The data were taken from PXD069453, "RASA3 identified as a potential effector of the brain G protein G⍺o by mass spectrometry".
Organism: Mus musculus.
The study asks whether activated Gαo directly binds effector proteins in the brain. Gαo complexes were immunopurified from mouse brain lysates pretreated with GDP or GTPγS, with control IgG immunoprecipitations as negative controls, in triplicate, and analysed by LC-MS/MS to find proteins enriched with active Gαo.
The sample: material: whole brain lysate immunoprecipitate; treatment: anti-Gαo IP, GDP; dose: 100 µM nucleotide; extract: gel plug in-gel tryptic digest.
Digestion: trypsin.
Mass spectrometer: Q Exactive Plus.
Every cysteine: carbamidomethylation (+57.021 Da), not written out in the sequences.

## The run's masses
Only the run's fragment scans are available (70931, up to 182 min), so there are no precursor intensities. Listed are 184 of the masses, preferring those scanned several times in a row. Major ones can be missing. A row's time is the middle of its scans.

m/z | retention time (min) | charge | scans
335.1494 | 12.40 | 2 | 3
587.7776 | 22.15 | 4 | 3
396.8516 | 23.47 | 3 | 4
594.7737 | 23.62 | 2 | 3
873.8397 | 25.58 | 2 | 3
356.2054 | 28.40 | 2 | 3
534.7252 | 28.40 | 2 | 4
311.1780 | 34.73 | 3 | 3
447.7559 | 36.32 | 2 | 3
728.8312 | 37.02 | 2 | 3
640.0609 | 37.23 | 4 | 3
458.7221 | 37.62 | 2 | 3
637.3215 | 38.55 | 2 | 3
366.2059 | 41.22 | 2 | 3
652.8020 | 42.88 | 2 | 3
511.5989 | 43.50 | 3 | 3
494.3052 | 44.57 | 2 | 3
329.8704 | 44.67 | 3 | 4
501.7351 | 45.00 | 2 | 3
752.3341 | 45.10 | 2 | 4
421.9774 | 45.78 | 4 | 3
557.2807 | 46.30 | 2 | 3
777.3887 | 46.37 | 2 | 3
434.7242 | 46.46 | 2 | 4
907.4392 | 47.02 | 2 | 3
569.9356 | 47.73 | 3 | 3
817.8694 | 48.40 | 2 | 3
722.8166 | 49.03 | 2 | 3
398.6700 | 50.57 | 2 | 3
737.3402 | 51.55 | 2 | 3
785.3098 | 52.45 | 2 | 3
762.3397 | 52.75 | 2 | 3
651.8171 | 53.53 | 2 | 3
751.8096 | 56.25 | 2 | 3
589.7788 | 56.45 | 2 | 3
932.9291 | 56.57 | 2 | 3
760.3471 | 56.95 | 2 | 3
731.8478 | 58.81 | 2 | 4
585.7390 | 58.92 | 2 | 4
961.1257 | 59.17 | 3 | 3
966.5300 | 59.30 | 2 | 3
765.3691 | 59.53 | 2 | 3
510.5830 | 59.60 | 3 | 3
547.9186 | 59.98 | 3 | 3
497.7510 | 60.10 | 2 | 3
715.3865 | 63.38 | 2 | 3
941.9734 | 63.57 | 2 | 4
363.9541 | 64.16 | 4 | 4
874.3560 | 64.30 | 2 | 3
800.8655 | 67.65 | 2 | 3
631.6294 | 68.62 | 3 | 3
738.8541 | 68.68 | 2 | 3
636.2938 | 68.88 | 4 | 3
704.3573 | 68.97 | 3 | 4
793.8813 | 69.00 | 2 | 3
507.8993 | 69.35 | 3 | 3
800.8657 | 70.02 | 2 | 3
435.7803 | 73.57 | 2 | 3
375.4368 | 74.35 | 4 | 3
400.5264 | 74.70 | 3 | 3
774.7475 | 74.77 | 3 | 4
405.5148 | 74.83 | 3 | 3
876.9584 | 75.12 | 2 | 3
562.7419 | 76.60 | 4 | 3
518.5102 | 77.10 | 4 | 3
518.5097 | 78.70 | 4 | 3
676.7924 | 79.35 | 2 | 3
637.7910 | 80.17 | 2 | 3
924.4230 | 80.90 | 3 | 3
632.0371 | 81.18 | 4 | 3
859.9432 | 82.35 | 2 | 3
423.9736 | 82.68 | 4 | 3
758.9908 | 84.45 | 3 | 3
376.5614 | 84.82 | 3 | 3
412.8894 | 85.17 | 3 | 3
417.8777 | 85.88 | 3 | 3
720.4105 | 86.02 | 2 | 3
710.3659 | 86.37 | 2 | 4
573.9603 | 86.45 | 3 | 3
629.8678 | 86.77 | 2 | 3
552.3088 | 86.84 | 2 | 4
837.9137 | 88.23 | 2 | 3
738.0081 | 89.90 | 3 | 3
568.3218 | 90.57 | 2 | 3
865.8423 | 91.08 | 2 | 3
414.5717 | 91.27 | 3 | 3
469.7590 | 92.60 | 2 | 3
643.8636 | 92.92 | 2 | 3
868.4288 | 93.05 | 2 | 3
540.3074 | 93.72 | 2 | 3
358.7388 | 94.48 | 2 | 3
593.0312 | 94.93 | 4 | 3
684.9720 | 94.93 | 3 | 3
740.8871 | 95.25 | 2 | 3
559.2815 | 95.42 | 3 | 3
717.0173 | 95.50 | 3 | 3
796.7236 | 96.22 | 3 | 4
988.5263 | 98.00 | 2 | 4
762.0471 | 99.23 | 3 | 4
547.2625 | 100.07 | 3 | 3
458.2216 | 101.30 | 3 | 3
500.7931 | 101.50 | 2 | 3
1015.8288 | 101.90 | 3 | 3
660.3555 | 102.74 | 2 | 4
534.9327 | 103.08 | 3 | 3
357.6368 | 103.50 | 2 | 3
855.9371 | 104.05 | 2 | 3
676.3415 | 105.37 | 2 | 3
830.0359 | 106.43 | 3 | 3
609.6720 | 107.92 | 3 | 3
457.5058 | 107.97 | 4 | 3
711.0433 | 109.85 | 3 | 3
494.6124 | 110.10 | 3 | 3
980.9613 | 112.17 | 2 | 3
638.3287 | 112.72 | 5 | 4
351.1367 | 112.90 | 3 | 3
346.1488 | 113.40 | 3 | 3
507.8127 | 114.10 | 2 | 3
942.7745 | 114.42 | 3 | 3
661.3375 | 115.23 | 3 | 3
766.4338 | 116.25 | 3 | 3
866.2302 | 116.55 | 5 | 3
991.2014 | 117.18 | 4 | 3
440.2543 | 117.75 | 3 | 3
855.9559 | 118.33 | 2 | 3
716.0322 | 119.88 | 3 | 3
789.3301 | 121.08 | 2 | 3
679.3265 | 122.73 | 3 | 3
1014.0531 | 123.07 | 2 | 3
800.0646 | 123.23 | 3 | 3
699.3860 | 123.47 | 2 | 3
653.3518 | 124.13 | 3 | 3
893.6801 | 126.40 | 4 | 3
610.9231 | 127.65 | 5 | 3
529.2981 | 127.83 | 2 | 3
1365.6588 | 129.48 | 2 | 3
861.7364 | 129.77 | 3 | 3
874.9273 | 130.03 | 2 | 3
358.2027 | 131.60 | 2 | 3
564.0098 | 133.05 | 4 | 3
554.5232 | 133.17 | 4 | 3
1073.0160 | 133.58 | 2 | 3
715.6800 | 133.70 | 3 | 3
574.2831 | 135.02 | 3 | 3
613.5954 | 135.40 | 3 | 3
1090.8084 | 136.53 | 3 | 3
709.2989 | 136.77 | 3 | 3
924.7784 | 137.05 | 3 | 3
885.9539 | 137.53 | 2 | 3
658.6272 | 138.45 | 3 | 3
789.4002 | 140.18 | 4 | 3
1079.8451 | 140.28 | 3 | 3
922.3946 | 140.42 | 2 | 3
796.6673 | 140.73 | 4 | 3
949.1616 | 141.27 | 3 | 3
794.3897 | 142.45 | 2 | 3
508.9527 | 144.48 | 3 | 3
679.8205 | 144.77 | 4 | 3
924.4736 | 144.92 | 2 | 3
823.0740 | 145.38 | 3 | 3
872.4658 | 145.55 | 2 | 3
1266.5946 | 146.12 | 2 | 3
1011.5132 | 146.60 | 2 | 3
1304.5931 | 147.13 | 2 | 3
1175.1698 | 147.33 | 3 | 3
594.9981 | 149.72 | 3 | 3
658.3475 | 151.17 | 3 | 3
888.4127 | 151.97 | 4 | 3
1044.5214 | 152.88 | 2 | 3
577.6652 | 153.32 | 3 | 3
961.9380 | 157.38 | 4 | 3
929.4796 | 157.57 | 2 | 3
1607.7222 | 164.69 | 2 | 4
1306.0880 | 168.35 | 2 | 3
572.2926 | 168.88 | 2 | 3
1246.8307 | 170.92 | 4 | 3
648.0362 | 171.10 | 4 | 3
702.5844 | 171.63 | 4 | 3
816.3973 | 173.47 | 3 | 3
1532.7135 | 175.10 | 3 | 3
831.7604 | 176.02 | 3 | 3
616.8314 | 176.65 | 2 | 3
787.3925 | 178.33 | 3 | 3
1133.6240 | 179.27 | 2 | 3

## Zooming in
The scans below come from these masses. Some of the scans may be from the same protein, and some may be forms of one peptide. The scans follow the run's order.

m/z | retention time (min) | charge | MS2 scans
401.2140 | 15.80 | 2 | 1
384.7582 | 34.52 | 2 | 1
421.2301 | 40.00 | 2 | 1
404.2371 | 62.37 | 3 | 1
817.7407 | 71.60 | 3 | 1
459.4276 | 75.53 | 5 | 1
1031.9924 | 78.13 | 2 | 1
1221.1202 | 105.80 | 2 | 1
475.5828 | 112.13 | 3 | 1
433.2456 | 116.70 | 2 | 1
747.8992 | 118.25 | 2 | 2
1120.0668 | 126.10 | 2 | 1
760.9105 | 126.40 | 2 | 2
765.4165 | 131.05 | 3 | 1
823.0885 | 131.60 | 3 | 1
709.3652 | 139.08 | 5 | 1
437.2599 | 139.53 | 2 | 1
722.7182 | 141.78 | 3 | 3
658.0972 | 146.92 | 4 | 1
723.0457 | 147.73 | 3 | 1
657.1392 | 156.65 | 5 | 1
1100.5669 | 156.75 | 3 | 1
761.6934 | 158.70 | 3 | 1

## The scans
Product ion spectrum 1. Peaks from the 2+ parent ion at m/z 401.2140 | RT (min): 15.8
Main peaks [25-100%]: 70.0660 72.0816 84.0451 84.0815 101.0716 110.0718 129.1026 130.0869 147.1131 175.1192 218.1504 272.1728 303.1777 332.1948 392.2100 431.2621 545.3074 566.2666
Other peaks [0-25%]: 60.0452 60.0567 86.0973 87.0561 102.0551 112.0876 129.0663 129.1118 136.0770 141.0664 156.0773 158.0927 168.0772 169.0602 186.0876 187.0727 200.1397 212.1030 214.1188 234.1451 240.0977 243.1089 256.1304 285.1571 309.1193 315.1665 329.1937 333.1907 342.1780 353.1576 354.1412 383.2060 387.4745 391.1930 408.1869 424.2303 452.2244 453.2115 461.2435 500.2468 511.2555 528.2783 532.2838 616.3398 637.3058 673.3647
Ion assignments:
y1 +K: 147.1131
y2 +A: 218.1504
y3 +N: 332.1948
y4 +V: 431.2621
y5 +N: 545.3074
y6 +A: 616.3398
y7 +G: 673.3647
b2 +QG: 186.0876
y1-H2O: 129.1026
y1-NH3: 130.0869
y2-H2O: 200.1397
y3-NH3: 315.1665
y5-NH3: 528.2783
b2-H2O: 168.0772
b2-NH3: 169.0602
b3-NH3: 240.0977
b4-H2O: 353.1576
b4-NH3: 354.1412
b5-H2O: 452.2244
b5-NH3: 453.2115
b6-H2O: 566.2666
b7-H2O: 637.3058
a1: 101.0716
a2: 158.0927
precursor-H2O²⁺: 392.2100
int(GA): 129.0663
int(NV): 214.1188
int(GAN): 243.1089
int(ANV): 285.1571
int(GANV): 342.1780
Imm-V: 72.0816
Imm-Q-NH3: 84.0451
Imm-K-NH3: 84.0815
Imm-N: 87.0561
Leading candidate: QGANVNAK
How sure: 99%

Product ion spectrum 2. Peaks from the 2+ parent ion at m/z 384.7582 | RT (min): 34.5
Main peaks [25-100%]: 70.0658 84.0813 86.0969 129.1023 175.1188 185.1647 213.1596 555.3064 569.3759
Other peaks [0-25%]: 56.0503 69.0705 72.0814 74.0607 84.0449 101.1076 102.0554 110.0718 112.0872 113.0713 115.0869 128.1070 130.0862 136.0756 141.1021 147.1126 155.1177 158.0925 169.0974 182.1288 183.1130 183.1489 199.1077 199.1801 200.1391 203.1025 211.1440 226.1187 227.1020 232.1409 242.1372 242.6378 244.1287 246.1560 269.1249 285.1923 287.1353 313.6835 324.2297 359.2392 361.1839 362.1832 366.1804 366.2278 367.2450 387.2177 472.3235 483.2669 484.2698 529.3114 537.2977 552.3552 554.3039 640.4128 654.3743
Ion assignments:
y1 +R: 175.1188
y2 +A: 246.1560
y3 +L: 359.2392
y4 +L: 472.3235
y5 +P: 569.3759
y5²⁺: 285.1923
y6 +A: 640.4128
b2 +KA: 200.1391
y1-NH3: 158.0925
y5-NH3: 552.3552
b2-H2O: 182.1288
b2-NH3: 183.1130
a1: 101.1076
int(PLL): 324.2297
Imm-P: 70.0658
Imm-K-NH3: 84.0813
Imm-L/I: 86.0969
Imm-R-NH3: 112.0872
Leading candidate: KAPLLAR
How sure: 99%

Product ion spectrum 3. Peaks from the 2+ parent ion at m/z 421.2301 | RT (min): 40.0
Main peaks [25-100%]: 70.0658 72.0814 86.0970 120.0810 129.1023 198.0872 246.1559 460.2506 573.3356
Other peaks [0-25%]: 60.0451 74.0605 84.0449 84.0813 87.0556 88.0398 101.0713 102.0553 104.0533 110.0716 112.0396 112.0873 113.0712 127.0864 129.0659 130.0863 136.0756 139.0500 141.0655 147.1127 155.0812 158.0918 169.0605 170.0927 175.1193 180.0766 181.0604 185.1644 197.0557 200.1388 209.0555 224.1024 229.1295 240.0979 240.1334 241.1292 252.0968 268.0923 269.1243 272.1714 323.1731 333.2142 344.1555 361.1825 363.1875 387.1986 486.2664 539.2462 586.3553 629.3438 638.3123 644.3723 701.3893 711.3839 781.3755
Ion assignments:
y1 +R: 175.1193
y2 +A: 246.1559
y3 +D: 361.1825
y4 +V: 460.2506
y5 +L: 573.3356
y6 +A: 644.3723
y7 +G: 701.3893
b1 +(+26)-N: 141.0655
b2 +G: 198.0872
b3 +A: 269.1243
y1-NH3: 158.0918
y2-NH3: 229.1295
y3-NH3: 344.1555
b2-H2O: 180.0766
b2-NH3: 181.0604
b3-NH3: 252.0968
a1: 113.0712
a2: 170.0927
a3: 241.1292
int(GA-CO): 101.0713
int(GA): 129.0659
Imm-V: 72.0814
Imm-L/I: 86.0970
Imm-N: 87.0556
Imm-D: 88.0398
Imm-R-NH3: 112.0873
Leading candidate: (+26)-NGALVDAR
How sure: 85%

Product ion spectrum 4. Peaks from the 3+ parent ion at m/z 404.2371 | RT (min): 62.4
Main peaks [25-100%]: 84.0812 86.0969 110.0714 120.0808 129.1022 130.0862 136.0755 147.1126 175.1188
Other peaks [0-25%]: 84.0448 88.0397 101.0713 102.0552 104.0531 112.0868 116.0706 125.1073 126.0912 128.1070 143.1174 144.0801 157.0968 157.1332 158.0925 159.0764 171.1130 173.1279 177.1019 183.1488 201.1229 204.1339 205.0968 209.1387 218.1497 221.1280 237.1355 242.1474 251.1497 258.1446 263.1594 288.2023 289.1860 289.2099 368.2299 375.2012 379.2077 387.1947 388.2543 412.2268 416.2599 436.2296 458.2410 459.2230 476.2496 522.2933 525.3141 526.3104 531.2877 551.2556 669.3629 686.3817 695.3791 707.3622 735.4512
Ion assignments:
y1 +K: 147.1126
y2 +A: 218.1497
y3 +A: 289.1860
y4 +V: 388.2543
y5 +H: 525.3141
y5²⁺: 263.1594
y7 +PL: 735.4512
y7²⁺: 368.2299
b1 +(ac)-K: 171.1130
b3 +GF: 375.2012
b4 +T: 476.2496
b6 +PL: 686.3817
b7²⁺ +H: 412.2268
y1-H2O: 129.1022
y1-NH3: 130.0862
y2-NH3: 201.1229
b4-H2O: 458.2410
b4-NH3: 459.2230
b6-NH3: 669.3629
a1: 143.1174
int(GF-CO): 177.1019
int(GF): 205.0968
int(HV-CO): 209.1387
int(HV): 237.1355
int(VAA): 242.1474
int(LH): 251.1497
int(HVAA): 379.2077
Imm-K-NH3: 84.0812
Imm-L/I: 86.0969
Imm-H: 110.0714
Imm-F: 120.0808
Leading candidate: (ac)-KGFTPLHVAAK
How sure: 85%

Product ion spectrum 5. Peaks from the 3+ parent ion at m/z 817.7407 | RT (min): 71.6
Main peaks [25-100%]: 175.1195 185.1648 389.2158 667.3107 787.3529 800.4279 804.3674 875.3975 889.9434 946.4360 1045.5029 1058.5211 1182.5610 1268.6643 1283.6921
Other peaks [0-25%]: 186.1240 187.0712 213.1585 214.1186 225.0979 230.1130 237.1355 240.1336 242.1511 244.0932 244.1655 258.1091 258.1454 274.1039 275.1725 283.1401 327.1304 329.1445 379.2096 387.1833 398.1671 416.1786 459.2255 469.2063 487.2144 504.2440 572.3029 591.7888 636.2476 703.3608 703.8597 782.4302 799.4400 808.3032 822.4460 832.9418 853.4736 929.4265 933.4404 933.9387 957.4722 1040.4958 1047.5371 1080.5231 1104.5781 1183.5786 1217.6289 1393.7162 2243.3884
Ion assignments:
y2 +QK: 275.1725
y3 +N: 389.2158
y4 +D: 504.2440
y5 +Y: 667.3107
y6 +H: 804.3674
y7 +A: 875.3975
y8 +A: 946.4360
y9 +V: 1045.5029
y10 +H: 1182.5610
y10²⁺: 591.7888
y16²⁺: 889.9434
b3 +AAA: 214.1186
b4 +D: 329.1445
b5 +S: 416.1786
b6 +A: 487.2144
b9 +GKN(deam): 787.3529
b11 +GL: 957.4722
b12 +T: 1058.5211
b14 +PL: 1268.6643
b15²⁺ +H: 703.3608
y2-NH3: 258.1454
y8-NH3: 929.4265
b5-H2O: 398.1671
b6-H2O: 469.2063
b12-H2O: 1040.4958
a3: 186.1240
int(AD): 187.0712
int(HV): 237.1355
int(VAA): 242.1511
int(AAD): 258.1091
int(ADS): 274.1039
int(HVAA): 379.2096
b15²⁺ M+1: 703.8597
Leading candidate: AAADSAGKN(deam)GLTPLHVAAHYDNQK isolated at M+1
How sure: 90%

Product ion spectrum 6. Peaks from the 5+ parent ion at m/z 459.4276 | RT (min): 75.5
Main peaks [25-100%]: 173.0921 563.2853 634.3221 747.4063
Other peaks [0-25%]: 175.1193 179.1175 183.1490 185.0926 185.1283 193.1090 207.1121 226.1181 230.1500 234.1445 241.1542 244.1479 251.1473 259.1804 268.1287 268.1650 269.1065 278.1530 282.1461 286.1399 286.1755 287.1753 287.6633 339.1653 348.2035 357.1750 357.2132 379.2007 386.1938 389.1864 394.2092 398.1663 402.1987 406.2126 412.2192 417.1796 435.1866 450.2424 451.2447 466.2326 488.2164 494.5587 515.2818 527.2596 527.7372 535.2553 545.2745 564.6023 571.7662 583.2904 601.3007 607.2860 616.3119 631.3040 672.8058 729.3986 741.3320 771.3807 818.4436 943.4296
Ion assignments:
y3 +CVK: 406.2126
y4 +E: 535.2553
y4²⁺: 268.1287
y5 +V: 634.3221
y6 +H: 771.3807
y6²⁺: 386.1938
y8 +GD: 943.4296
y10²⁺ +AQ: 571.7662
y11²⁺ +A: 607.2860
y12²⁺ +M: 672.8058
y13²⁺ +H: 741.3320
y13³⁺: 494.5587
y15³⁺ +PL: 564.6023
y17³⁺ +LS: 631.3040
b2 +TK: 230.1500
b3²⁺ +N(deam): 173.0921
b4 +G: 402.1987
b5 +L: 515.2818
y3-NH3: 389.1864
y5-H2O: 616.3119
y9-NH3²⁺: 527.7372
int(N(deam)GL): 286.1399
int(PLH): 348.2035
int(VECV): 488.2164
Leading candidate: TKN(deam)GLSPLHMAAQGDHVECVK
How sure: 95%

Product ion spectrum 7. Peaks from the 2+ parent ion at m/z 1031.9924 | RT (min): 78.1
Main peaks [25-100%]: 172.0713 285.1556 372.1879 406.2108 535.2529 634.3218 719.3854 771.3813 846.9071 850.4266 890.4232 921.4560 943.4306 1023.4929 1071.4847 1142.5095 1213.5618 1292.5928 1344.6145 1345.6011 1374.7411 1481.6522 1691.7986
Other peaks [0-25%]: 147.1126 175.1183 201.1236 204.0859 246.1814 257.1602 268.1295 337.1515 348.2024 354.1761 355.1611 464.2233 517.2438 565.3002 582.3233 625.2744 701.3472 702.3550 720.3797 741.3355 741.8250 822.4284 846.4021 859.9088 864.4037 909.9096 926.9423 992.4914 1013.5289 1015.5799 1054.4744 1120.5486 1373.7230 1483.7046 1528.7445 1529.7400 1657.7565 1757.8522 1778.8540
Compared with scan 6, this peptide measures about 230.13 Da lighter. Recurring here: that scan's y3, y4, y5, y6, y8 and y13²⁺. Shifted by that mass: that scan's b4 to 172.0713 (b2 here), b5 to 285.1556 (b3 here).
Ion assignments:
y1 +K: 147.1126
y2 +V: 246.1814
y3 +C: 406.2108
y4 +E: 535.2529
y5 +V: 634.3218
y6 +H: 771.3813
y8 +GD: 943.4306
y9 +Q: 1071.4847
y10 +A: 1142.5095
y11 +A: 1213.5618
y12 +M: 1344.6145
y13 +H: 1481.6522
y13²⁺: 741.3355
y15 +PL: 1691.7986
y15²⁺: 846.4021
b2 +NG: 172.0713
b3 +L: 285.1556
b4 +S: 372.1879
b6 +PL: 582.3233
b7 +H: 719.3854
b8 +M: 850.4266
b9 +A: 921.4560
b10 +A: 992.4914
b11 +Q: 1120.5486
b13 +GD: 1292.5928
b15 +HV: 1528.7445
b16 +E: 1657.7565
y4-H2O: 517.2438
y9-NH3: 1054.4744
b3-NH3: 268.1295
b4-H2O: 354.1761
b4-NH3: 355.1611
b6-NH3: 565.3002
b7-NH3: 702.3550
a3: 257.1602
a8: 822.4284
precursor-NH3²⁺: 1023.4929
int(LS): 201.1236
int(PLH): 348.2024
y15²⁺ M+1: 846.9071
b15 M+1: 1529.7400
Leading candidate: NGLSPLHMAAQGDHVECVK
How sure: 99%

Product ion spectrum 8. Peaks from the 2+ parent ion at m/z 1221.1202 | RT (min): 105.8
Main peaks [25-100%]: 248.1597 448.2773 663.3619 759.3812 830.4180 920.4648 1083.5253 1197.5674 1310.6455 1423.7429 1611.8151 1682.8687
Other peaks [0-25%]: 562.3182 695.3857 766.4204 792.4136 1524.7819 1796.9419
Ion assignments:
y2 +TK: 248.1597
y4 +TV: 448.2773
y5 +N: 562.3182
y6 +T: 663.3619
y7 +E: 792.4136
y9 +GA: 920.4648
y10 +Y: 1083.5253
y11 +N: 1197.5674
y12 +L: 1310.6455
y13 +L: 1423.7429
y14 +T: 1524.7819
y15 +S: 1611.8151
y16 +A: 1682.8687
b6: 759.3812
b7 +A: 830.4180
b6-CH4SO: 695.3857
b7-CH4SO: 766.4204
Leading candidate: KNQM(ox)QIASTLLNYGAETNTVTK
How sure: 99%

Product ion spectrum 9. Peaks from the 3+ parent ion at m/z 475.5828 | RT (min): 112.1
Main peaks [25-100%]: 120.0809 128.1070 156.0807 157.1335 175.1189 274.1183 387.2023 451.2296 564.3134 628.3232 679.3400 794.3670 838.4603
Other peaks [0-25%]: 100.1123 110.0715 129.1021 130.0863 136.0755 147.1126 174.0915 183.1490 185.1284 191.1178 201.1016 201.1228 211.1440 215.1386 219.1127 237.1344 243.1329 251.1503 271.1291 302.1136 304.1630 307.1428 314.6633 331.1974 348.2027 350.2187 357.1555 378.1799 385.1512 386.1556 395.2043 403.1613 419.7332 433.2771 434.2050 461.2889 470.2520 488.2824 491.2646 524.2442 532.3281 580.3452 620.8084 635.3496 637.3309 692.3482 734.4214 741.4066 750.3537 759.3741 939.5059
Ion assignments:
y1 +K: 147.1126
y2 +C: 307.1428
y3 +A: 378.1799
y4 +I: 491.2646
y5 +H: 628.3232
y5²⁺: 314.6633
y6 +L: 741.4066
y7 +P: 838.4603
y7²⁺: 419.7332
y8 +T: 939.5059
y8²⁺: 470.2520
y11²⁺ +N(-nh3)GF: 620.8084
b2 +AL: 185.1284
y1-H2O: 129.1021
y1-NH3: 130.0863
a2: 157.1335
int(N(-nh3)GF): 302.1136
int(PLH): 348.2027
int(N(-nh3)GFT): 403.1613
int(PLHI): 461.2889
Imm-H: 110.0715
Imm-F: 120.0809
Leading candidate: ALN(-nh3)GFTPLHIACK
How sure: 70%

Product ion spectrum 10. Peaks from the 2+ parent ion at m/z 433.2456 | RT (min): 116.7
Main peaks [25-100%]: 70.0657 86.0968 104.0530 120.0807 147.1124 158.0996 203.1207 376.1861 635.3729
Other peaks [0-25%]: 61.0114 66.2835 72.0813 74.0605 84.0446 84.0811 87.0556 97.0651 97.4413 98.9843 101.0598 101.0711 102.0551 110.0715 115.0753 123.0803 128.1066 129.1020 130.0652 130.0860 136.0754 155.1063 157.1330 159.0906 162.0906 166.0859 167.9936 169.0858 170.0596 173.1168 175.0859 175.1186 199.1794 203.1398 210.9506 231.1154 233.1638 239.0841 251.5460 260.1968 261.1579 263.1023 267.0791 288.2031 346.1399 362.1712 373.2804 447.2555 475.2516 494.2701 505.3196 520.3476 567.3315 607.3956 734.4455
Ion assignments:
y1 +K: 147.1124
y2 +L: 260.1968
y3 +L: 373.2804
y4 +F: 520.3476
y5 +N(deam): 635.3729
y6 +V: 734.4455
b2 +MV: 231.1154
b3 +N(deam): 346.1399
y1-H2O: 129.1020
y1-NH3: 130.0860
a2: 203.1207
int(FL-CO): 233.1638
int(FL): 261.1579
int(N(deam)F): 263.1023
int(VN(deam)F): 362.1712
int(N(deam)FL): 376.1861
int(VN(deam)FL): 475.2516
Imm-V: 72.0813
Imm-K-NH3: 84.0811
Imm-L/I: 86.0968
Imm-M: 104.0530
Imm-F: 120.0807
Leading candidate: MVN(deam)FLLK
How sure: 99%

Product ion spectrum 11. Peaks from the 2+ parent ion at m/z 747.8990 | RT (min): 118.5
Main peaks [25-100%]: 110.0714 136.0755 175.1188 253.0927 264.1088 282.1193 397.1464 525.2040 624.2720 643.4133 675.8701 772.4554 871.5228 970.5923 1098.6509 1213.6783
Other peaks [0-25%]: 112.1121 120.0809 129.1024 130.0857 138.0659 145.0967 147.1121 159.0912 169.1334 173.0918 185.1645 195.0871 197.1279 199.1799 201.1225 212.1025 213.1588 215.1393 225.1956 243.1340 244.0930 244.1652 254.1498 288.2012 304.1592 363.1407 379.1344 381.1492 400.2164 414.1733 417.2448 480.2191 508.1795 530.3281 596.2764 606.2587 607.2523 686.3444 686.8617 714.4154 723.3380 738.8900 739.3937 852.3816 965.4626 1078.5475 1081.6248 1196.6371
Ion assignments:
y1 +R: 175.1188
y2 +E: 304.1592
y3 +L: 417.2448
y4 +L: 530.3281
y5 +L: 643.4133
y6 +E: 772.4554
y7 +V: 871.5228
y8 +V: 970.5923
y9 +Q: 1098.6509
y10 +D: 1213.6783
y11²⁺ +H: 675.8701
b3 +SGH: 282.1193
b4 +D: 397.1464
b5 +Q: 525.2040
b6 +V: 624.2720
b7 +V: 723.3380
b8 +E: 852.3816
b9 +L: 965.4626
b10 +L: 1078.5475
y3-NH3: 400.2164
y9-NH3: 1081.6248
b3-H2O: 264.1088
b4-H2O: 379.1344
b5-NH3: 508.1795
b6-H2O: 606.2587
a6: 596.2764
precursor-H2O²⁺: 738.8900
int(GH): 195.0871
int(EL-CO): 215.1393
int(EL): 243.1340
int(DQ): 244.0930
int(HD): 253.0927
int(HDQ): 381.1492
int(HDQV): 480.2191
Imm-H: 110.0714
precursor-H2O²⁺ M+1: 739.3937
Leading candidate: SGHDQVVELLLER
How sure: 99%

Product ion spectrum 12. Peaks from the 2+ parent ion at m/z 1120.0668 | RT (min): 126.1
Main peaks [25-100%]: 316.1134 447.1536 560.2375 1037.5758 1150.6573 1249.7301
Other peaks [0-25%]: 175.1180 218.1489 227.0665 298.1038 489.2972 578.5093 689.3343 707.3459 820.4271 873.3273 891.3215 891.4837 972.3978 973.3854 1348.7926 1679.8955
Ion assignments:
y2 +AK: 218.1489
y5 +SAL: 489.2972
y10: 1037.5758
y11 +I: 1150.6573
y12 +V: 1249.7301
y13 +V: 1348.7926
y16 +DDT: 1679.8955
b3 +(ac)-DSA: 316.1134
b4 +M: 447.1536
b5 +I: 560.2375
b2-H2O: 227.0665
b3-H2O: 298.1038
b8-H2O: 873.3273
b9-H2O: 972.3978
Leading candidate: (ac)-DSAMIDDTVVIPSHQVSALAK
How sure: 40%

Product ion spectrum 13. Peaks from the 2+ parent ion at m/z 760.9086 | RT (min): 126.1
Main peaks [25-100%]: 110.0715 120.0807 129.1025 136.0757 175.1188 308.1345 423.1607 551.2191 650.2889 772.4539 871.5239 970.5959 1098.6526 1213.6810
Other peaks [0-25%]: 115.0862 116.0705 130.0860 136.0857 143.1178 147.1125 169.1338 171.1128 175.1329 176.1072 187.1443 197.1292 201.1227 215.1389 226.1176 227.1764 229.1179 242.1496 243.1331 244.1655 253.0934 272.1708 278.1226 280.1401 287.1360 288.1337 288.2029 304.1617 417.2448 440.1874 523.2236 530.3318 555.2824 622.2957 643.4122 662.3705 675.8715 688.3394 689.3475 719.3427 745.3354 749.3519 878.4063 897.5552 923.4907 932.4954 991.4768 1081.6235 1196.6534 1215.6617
Against scan 11, the neutral mass is about 26.02 Da heavier. Recurring here: scan 11's y4, y5, y6, y7, y8, y9, y10 and y11²⁺. Shifted by that mass: scan 11's b3 to 308.1345, b4 to 423.1607, b5 to 551.2191, b6 to 650.2889, b7 to 749.3519.
Ion assignments:
y1 +R: 175.1188
y2 +E: 304.1617
y3 +L: 417.2448
y4 +L: 530.3318
y5 +L: 643.4122
y6 +E: 772.4539
y7 +V: 871.5239
y8 +V: 970.5959
y9 +Q: 1098.6526
y10 +D: 1213.6810
y11²⁺ +H: 675.8715
b3 +(+26)-SGH: 308.1345
b4 +D: 423.1607
b5 +Q: 551.2191
b6 +V: 650.2889
b7 +V: 749.3519
b8 +E: 878.4063
b9 +L: 991.4768
y2-NH3: 287.1360
y9-NH3: 1081.6235
y10-NH3: 1196.6534
a3: 280.1401
a5: 523.2236
a6: 622.2957
int(VE-CO): 201.1227
int(EL-CO): 215.1389
int(LL): 227.1764
int(VE): 229.1179
int(EL): 243.1331
int(HD): 253.0934
Imm-H: 110.0715
Leading candidate: (+26)-SGHDQVVELLLER
How sure: 90%

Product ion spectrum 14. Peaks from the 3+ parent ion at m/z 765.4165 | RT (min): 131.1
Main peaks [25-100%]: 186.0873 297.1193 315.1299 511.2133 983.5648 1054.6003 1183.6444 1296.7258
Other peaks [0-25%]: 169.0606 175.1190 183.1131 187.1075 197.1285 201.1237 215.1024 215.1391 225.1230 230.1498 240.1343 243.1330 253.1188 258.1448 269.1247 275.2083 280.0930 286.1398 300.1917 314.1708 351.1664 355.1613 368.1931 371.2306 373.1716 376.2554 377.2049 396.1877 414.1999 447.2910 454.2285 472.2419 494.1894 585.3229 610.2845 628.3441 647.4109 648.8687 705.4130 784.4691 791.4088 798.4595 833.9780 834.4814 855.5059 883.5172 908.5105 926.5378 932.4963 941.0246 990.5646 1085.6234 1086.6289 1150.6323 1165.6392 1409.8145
Ion assignments:
y2 +KK: 275.2083
y3 +T: 376.2554
y4 +A: 447.2910
y6 +SL: 647.4109
y7 +H: 784.4691
y8 +A: 855.5059
y9 +A: 926.5378
y10 +G: 983.5648
y11 +A: 1054.6003
y12 +E: 1183.6444
y13 +L: 1296.7258
y13²⁺: 648.8687
y14 +L: 1409.8145
y14²⁺: 705.4130
y16²⁺ +SV: 798.4595
y17²⁺ +A: 833.9780
y18²⁺ +V: 883.5172
y19²⁺ +D: 941.0246
y20²⁺ +V: 990.5646
b3 +EGQ: 315.1299
b4 +V: 414.1999
y12-H2O: 1165.6392
b2-H2O: 169.0606
b3-H2O: 297.1193
b4-H2O: 396.1877
b5-H2O: 511.2133
b6-H2O: 610.2845
int(SL-H2O): 183.1131
int(GQ): 186.0873
int(SV): 187.1075
int(SL): 201.1237
int(VD): 215.1024
int(LE-CO): 215.1391
int(LE-H2O): 225.1230
int(TK): 230.1498
int(VAS-H2O): 240.1343
int(LE): 243.1330
int(VAS): 258.1448
int(DVA): 286.1398
int(SVL): 300.1917
int(VDV): 314.1708
int(ASVL): 371.2306
int(DVAS): 373.1716
y17²⁺ M+1: 834.4814
Leading candidate: EGQVDVASVLLEAGAAHSLATKK
How sure: 99%

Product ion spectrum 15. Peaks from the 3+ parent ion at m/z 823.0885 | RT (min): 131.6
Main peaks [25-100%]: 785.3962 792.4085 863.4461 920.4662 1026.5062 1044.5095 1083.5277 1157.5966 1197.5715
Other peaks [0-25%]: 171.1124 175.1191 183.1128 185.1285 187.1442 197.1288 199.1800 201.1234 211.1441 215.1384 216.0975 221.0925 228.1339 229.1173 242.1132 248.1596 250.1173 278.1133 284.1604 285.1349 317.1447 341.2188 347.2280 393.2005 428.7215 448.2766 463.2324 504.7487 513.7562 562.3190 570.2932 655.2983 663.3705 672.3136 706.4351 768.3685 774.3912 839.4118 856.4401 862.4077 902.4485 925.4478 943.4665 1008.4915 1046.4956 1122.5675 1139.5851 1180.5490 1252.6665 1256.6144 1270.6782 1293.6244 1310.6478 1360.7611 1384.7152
Relative to scan 8, the neutral mass is about 26.02 Da heavier. Shared peaks include scan 8's y4, y5, y6, y7, y9, y10, y11 and y12. Moved by the same mass: scan 8's b6 to 785.3962, b7 to 856.4401.
Ion assignments:
y2 +TK: 248.1596
y3 +V: 347.2280
y4 +T: 448.2766
y5 +N: 562.3190
y6 +T: 663.3705
y7 +E: 792.4085
y8 +A: 863.4461
y9 +G: 920.4662
y10 +Y: 1083.5277
y11 +N: 1197.5715
y12 +L: 1310.6478
b1 +(ac)-K: 171.1124
b5: 672.3136
b6 +I: 785.3962
b6²⁺: 393.2005
b7 +A: 856.4401
b7²⁺: 428.7215
b8 +S: 943.4665
b9 +T: 1044.5095
b10 +L: 1157.5966
b11 +L: 1270.6782
b12 +N: 1384.7152
b13²⁺ +Y: 774.3912
y9-H2O: 902.4485
y11-NH3: 1180.5490
y12-NH3: 1293.6244
b6-NH3: 768.3685
b7-NH3: 839.4118
b8-H2O: 925.4478
b8-H2O²⁺: 463.2324
b9-H2O: 1026.5062
b9-H2O²⁺: 513.7562
b10-H2O: 1139.5851
b10-H2O²⁺: 570.2932
b11-H2O: 1252.6665
int(TV-H2O): 183.1128
int(IA): 185.1285
int(TL-CO): 187.1442
int(TL-H2O): 197.1288
int(TV): 201.1234
int(TL): 215.1384
int(TN): 216.0975
int(YG): 221.0925
int(LN): 228.1339
int(NY-CO): 250.1173
int(NY): 278.1133
int(TNT): 317.1447
int(LLN): 341.2188
Leading candidate: (ac)-KNQMQIASTLLNYGAETNTVTK
How sure: 90%

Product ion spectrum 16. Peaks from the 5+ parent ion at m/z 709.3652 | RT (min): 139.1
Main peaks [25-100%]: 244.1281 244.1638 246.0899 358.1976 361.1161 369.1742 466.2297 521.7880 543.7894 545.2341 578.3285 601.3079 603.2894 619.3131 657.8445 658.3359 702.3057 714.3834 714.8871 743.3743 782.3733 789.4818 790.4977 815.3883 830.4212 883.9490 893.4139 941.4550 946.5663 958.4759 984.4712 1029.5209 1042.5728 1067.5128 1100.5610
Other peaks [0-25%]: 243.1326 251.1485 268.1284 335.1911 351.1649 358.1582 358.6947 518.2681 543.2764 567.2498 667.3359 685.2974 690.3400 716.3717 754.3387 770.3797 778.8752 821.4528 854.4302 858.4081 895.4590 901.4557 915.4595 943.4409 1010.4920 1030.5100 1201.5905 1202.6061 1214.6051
Ion assignments:
y3 +STK: 335.1911
y4 +M: 466.2297
y5 +H: 603.2894
y6 +I: 716.3717
y6²⁺: 358.6947
y7 +N: 830.4212
y8 +A: 901.4557
y9 +G: 958.4759
y10²⁺ +K: 543.7894
y11 +D: 1201.5905
y11²⁺: 601.3079
y12²⁺ +L: 657.8445
y13²⁺ +L: 714.3834
y15²⁺ +TL: 821.4528
y9-NH3: 941.4550
b3-NH3: 268.1284
b4-NH3: 369.1742
b6-H2O: 578.3285
b7-H2O²⁺: 358.1976
b15-NH3²⁺: 770.3797
b17-NH3²⁺: 893.4139
y13²⁺ M+1: 714.8871
Leading candidate: QGVTPLHLASQEGHTDMVTLLLDKGANIHMSTK
How sure: 90%

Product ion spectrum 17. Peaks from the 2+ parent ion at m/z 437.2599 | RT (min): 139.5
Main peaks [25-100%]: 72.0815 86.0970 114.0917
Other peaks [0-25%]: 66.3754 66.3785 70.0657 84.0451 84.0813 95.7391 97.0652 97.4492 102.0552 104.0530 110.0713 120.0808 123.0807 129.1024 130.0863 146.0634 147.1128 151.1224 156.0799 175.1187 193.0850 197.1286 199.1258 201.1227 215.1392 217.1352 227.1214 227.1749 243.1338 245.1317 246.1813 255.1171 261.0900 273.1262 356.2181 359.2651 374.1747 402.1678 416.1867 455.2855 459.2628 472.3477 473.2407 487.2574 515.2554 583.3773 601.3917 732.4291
Ion assignments:
y1 +K: 147.1128
y2 +V: 246.1813
y3 +L: 359.2651
y4 +L: 472.3477
y5 +E: 601.3917
y6 +M: 732.4291
b2 +(ac)-VM: 273.1262
b3 +E: 402.1678
b4 +L: 515.2554
y1-H2O: 129.1024
y1-NH3: 130.0863
y5-H2O: 583.3773
b2-H2O: 255.1171
a1: 114.0917
a2: 245.1317
a3: 374.1747
a4: 487.2574
int(EL-CO): 215.1392
int(LL): 227.1749
int(EL): 243.1338
int(ME): 261.0900
int(ELL): 356.2181
int(ELLV): 455.2855
Imm-V: 72.0815
Imm-E-H2O: 84.0451
Imm-K-NH3: 84.0813
Imm-L/I: 86.0970
Imm-E: 102.0552
Imm-M: 104.0530
Leading candidate: (ac)-VMELLVK
How sure: 90%

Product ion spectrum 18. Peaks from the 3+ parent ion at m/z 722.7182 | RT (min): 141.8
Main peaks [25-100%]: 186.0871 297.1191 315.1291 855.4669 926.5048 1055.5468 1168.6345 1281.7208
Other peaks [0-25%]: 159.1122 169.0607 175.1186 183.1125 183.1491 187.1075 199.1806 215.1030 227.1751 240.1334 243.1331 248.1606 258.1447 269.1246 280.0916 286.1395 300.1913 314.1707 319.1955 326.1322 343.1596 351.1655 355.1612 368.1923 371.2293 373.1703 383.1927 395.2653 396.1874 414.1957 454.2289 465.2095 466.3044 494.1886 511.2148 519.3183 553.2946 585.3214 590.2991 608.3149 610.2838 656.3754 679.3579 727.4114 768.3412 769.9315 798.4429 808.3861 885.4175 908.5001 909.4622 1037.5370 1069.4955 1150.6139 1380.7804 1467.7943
Against scan 14, this peptide measures about 128.09 Da lighter. The peaks in common include scan 14's b3 and b4. Shifted by that mass: that scan's y3 to 248.1606 (y2 here), y4 to 319.1955 (y3 here), y6 to 519.3183 (y5 here), y7 to 656.3754 (y6 here), y8 to 727.4114 (y7 here).
Ion assignments:
y2 +TK: 248.1606
y3 +A: 319.1955
y5 +SL: 519.3183
y6 +H: 656.3754
y7 +A: 727.4114
y8 +A: 798.4429
y9 +G: 855.4669
y10 +A: 926.5048
y11 +E: 1055.5468
y12 +L: 1168.6345
y13 +L: 1281.7208
y14 +V: 1380.7804
y15 +S: 1467.7943
y16²⁺ +A: 769.9315
b3 +EGQ: 315.1291
b4 +V: 414.1957
b9: 885.4175
y10-H2O: 908.5001
y10-NH3: 909.4622
y11-H2O: 1037.5370
y12-H2O: 1150.6139
b2-H2O: 169.0607
b3-H2O: 297.1191
b4-H2O: 396.1874
b5-H2O: 511.2148
b6-H2O: 610.2838
b8-H2O: 768.3412
int(SV-CO): 159.1122
int(GQ): 186.0871
int(SV): 187.1075
int(LL-CO): 199.1806
int(VD): 215.1030
int(LL): 227.1751
int(VAS-H2O): 240.1334
int(LE): 243.1331
int(VAS): 258.1447
int(DVA): 286.1395
int(SVL): 300.1913
int(VDV): 314.1707
int(QVD): 343.1596
int(ASVL): 371.2293
int(DVAS): 373.1703
Leading candidate: EGQVDVASVLLEAGAAHSLATK
How sure: 99%

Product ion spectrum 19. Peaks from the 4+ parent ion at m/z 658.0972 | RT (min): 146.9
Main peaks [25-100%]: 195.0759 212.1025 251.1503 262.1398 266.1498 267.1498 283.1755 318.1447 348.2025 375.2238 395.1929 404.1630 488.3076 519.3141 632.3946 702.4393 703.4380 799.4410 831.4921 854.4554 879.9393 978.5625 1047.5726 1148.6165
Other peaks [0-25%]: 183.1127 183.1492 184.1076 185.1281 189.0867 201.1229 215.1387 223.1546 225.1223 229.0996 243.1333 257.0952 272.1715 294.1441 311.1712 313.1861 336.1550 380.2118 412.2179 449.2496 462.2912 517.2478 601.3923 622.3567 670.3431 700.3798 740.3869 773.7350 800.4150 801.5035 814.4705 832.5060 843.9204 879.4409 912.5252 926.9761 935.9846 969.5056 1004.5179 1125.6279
Ion assignments:
y2 +DK: 262.1398
y3 +L: 375.2238
y4 +L: 488.3076
y5 +L: 601.3923
y6 +T: 702.4393
y7 +V: 801.5035
y9 +DM: 1047.5726
y10 +T: 1148.6165
y14²⁺: 800.4150
y15²⁺ +S: 843.9204
y16²⁺ +A: 879.4409
y17²⁺ +L: 935.9846
y18²⁺ +H: 1004.5179
y21³⁺ +TPL: 773.7350
b2 +(+26)-QG: 212.1025
b3 +V: 311.1712
b4 +T: 412.2179
b6 +PL: 622.3567
b7²⁺ +H: 380.2118
y17-H2O²⁺: 926.9761
b2-NH3: 195.0759
b3-NH3: 294.1441
b4-NH3: 395.1929
a2: 184.1076
a3: 283.1755
int(VT-H2O): 183.1127
int(LA): 185.1281
int(VT): 201.1229
int(TL): 215.1387
int(LH-CO): 223.1546
int(LH): 251.1503
int(PLH): 348.2025
int(TPLH): 449.2496
y16²⁺ M+1: 879.9393
Leading candidate: (+26)-QGVTPLHLASQEGHTDMVTLLLDK
How sure: 80%

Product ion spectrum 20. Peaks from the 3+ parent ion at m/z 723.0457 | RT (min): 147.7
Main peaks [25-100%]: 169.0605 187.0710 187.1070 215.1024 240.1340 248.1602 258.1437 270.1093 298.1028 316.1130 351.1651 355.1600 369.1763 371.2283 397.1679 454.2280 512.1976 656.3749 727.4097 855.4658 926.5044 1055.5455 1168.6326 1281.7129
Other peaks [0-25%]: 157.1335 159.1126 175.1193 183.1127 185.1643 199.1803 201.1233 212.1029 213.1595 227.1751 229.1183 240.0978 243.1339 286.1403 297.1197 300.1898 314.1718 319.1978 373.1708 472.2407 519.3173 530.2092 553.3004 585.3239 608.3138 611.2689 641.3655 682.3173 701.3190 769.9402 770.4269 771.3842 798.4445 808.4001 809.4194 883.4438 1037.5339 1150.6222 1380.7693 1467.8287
Relative to scan 18, the neutral mass is about 0.98 Da heavier. Shared peaks include scan 18's y8, y9, y10, y11, y12, y13, y14 and y16²⁺. Moved by the same mass: that scan's b3 to 316.1130.
Ion assignments:
y2 +TK: 248.1602
y3 +A: 319.1978
y5 +SL: 519.3173
y6 +H: 656.3749
y7 +A: 727.4097
y8 +A: 798.4445
y9 +G: 855.4658
y10 +A: 926.5044
y11 +E: 1055.5455
y12 +L: 1168.6326
y13 +L: 1281.7129
y13²⁺: 641.3655
y14 +V: 1380.7693
y15 +S: 1467.8287
y16²⁺ +A: 769.9402
b2 +EG: 187.0710
b3 +Q(deam): 316.1130
b5 +VD: 530.2092
y11-H2O: 1037.5339
y12-H2O: 1150.6222
b2-H2O: 169.0605
b3-H2O: 298.1028
b4-H2O: 397.1679
b5-H2O: 512.1976
b6-H2O: 611.2689
int(SV-CO): 159.1126
int(SL-H2O): 183.1127
int(VL-CO): 185.1643
int(SV): 187.1070
int(LL-CO): 199.1803
int(SL): 201.1233
int(VL): 213.1595
int(VD): 215.1024
int(LL): 227.1751
int(Q(deam)V): 229.1183
int(VAS-H2O): 240.1340
int(LE): 243.1339
int(VAS): 258.1437
int(GQ(deam)V): 286.1403
int(SVL): 300.1898
int(VDV): 314.1718
int(ASVL): 371.2283
int(DVAS): 373.1708
Leading candidate: EGQ(deam)VDVASVLLEAGAAHSLATK
How sure: 99%

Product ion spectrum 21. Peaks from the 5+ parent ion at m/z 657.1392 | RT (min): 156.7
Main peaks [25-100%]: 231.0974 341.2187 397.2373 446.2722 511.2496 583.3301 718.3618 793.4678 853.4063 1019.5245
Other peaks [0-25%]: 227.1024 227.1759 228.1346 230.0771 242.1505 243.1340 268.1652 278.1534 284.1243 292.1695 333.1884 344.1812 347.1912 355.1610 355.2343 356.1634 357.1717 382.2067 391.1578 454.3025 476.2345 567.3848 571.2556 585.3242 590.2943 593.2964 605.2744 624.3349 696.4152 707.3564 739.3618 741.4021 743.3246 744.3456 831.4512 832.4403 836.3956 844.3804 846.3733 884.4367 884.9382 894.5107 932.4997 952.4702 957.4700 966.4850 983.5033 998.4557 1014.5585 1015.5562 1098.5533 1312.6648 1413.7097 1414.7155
Ion assignments:
y3 +SAR: 333.1884
y4 +I: 446.2722
y5 +H: 583.3301
y5²⁺: 292.1695
y6 +L: 696.4152
y7 +P: 793.4678
y7²⁺: 397.2373
y8 +T: 894.5107
y12: 1312.6648
y13 +T: 1413.7097
y13²⁺: 707.3564
y17²⁺: 884.4367
b2 +TE: 231.0974
b3 +I: 344.1812
int(PDA): 284.1243
int(IVQ): 341.2187
int(PDAA): 355.1610
int(QLL): 355.2343
int(IVQL): 454.3025
y17²⁺ M+1: 884.9382
y13 M+1: 1414.7155
Leading candidate: TEIVQLLLQHMAHPDAATTN(-nh3)GYTPLHISAR
How sure: 35%

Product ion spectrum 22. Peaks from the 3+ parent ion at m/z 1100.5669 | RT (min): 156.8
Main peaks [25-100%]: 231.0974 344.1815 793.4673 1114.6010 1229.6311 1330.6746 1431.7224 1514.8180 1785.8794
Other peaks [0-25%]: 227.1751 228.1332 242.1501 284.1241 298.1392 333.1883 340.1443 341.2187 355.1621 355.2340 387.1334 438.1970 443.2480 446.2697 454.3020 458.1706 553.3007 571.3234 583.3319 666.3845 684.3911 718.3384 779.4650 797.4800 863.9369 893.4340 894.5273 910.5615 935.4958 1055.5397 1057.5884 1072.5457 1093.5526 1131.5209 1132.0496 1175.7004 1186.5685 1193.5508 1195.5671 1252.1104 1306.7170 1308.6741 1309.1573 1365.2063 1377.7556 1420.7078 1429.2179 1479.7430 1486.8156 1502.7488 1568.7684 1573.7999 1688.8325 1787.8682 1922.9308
Ion assignments:
y3 +SAR: 333.1883
y4 +I: 446.2697
y5 +H: 583.3319
y7 +PL: 793.4673
y8 +T: 894.5273
y9 +Y: 1057.5884
y10 +G: 1114.6010
y11 +N(deam): 1229.6311
y12 +T: 1330.6746
y13 +T: 1431.7224
y14 +A: 1502.7488
y15 +A: 1573.7999
y16 +D: 1688.8325
y17 +P: 1785.8794
y17²⁺: 893.4340
y18 +H: 1922.9308
y22²⁺: 1195.5671
y23²⁺ +L: 1252.1104
y25²⁺ +LL: 1365.2063
y26²⁺ +Q: 1429.2179
b2 +TE: 231.0974
b3 +I: 344.1815
b4 +V: 443.2480
b6 +QL: 684.3911
b7 +L: 797.4800
b8 +L: 910.5615
b11 +QHM: 1306.7170
b12 +A: 1377.7556
b13 +H: 1514.8180
b20²⁺: 1093.5526
y22-H2O²⁺: 1186.5685
y26-NH3²⁺: 1420.7078
b5-H2O: 553.3007
b6-H2O: 666.3845
b7-H2O: 779.4650
a13: 1486.8156
int(LL): 227.1751
int(VQ): 228.1332
int(QL): 242.1501
int(PDA): 284.1241
int(HMA): 340.1443
int(IVQ): 341.2187
int(PDAA): 355.1621
int(QLL): 355.2340
int(IVQL): 454.3020
Leading candidate: TEIVQLLLQHMAHPDAATTN(deam)GYTPLHISAR
How sure: 99%

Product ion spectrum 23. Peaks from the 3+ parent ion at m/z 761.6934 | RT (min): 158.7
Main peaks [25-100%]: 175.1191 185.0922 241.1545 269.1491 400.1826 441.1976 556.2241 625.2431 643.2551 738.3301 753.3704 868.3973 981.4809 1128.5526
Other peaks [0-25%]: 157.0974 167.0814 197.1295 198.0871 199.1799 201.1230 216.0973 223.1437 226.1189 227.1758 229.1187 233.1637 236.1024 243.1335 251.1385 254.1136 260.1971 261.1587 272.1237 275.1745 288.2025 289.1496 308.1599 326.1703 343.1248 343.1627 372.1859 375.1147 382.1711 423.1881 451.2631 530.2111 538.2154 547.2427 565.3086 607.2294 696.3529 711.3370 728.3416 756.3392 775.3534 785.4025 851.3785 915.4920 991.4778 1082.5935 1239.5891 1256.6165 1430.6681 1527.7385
Ion assignments:
y1 +R: 175.1191
y2 +L: 288.2025
y3 +Y: 451.2631
y4 +N: 565.3086
y5 +M: 696.3529
y6 +G: 753.3704
y7 +D: 868.3973
y8 +L: 981.4809
y9 +F: 1128.5526
y10 +Q: 1256.6165
y12 +SS: 1430.6681
b2 +(+26)-EL: 269.1491
b3 +G: 326.1703
b4 +D: 441.1976
b5 +D: 556.2241
b6 +S: 643.2551
b7 +L: 756.3392
y7-NH3: 851.3785
y10-NH3: 1239.5891
b2-H2O: 251.1385
b3-H2O: 308.1599
b4-H2O: 423.1881
b5-H2O: 538.2154
b6-H2O: 625.2431
b7-H2O: 738.3301
a2: 241.1545
a7: 728.3416
int(PS-CO): 157.0974
int(PS-H2O): 167.0814
int(PS): 185.0922
int(SQ-H2O): 198.0871
int(SL): 201.1230
int(SQ): 216.0973
int(LD): 229.1187
int(FL-CO): 233.1637
int(PSS-H2O): 254.1136
int(FL): 261.1587
int(PSS): 272.1237
int(GDDS): 375.1147
int(PSSQ): 400.1826
Leading candidate: (+26)-ELGDDSLPSSQFLDGMNYLR
How sure: 90%

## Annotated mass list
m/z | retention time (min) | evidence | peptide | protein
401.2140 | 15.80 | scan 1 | QGANVNAK | Ank2
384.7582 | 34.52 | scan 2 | KAPLLAR | Ank2
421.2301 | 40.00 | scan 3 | (+26)-NGALVDAR | Ank2
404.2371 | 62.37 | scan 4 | (ac)-KGFTPLHVAAK | Ank2 (or a close relative)
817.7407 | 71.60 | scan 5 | AAADSAGKN(deam)GLTPLHVAAHYDNQK isolated at M+1 | Ank2
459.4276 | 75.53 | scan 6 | TKN(deam)GLSPLHMAAQGDHVECVK | Ank2
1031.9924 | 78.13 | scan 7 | NGLSPLHMAAQGDHVECVK | Ank2
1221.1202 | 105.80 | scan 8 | KNQM(ox)QIASTLLNYGAETNTVTK | Ank2
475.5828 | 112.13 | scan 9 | ALN(-nh3)GFTPLHIACK (uncertain) | Ank2 (or a close relative), if the peptide is right
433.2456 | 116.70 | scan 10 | MVN(deam)FLLK | Ank2
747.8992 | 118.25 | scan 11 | SGHDQVVELLLER | Ank2
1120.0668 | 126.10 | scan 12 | (ac)-DSAMIDDTVVIPSHQVSALAK (only a guess) | Ank2, if the peptide is right
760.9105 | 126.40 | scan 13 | (+26)-SGHDQVVELLLER | Ank2
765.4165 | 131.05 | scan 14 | EGQVDVASVLLEAGAAHSLATKK | Ank2
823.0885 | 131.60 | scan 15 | (ac)-KNQMQIASTLLNYGAETNTVTK | Ank2
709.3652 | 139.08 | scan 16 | QGVTPLHLASQEGHTDMVTLLLDKGANIHMSTK | Ank2
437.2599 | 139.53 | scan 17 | (ac)-VMELLVK | Ank2
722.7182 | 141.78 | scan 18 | EGQVDVASVLLEAGAAHSLATK | Ank2
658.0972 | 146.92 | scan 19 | (+26)-QGVTPLHLASQEGHTDMVTLLLDK (uncertain) | Ank2, if the peptide is right
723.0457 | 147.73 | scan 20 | EGQ(deam)VDVASVLLEAGAAHSLATK | Ank2
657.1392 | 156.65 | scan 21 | TEIVQLLLQHMAHPDAATTN(-nh3)GYTPLHISAR (only a guess) | Ank2, if the peptide is right
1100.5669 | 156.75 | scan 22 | TEIVQLLLQHMAHPDAATTN(deam)GYTPLHISAR | Ank2
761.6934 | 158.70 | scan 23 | (+26)-ELGDDSLPSSQFLDGMNYLR | Ank2

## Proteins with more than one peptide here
- Scans 1, 2, 3, 4, 5, 6, 7, 8, 10, 11, 13, 14, 15, 16, 17, 18, 20, 22 and 23: 16 peptides of Ankyrin-2 (Ank2, Q8C8R3). These scans cover residues 309-349, 413-419, 486-493, 510-572, 587-610, 639-693, 743-757 and 869-888 of its 3898 residues. 1 of the peptides could also come from a close relative. Scans 9, 12, 19 and 21 may belong here too.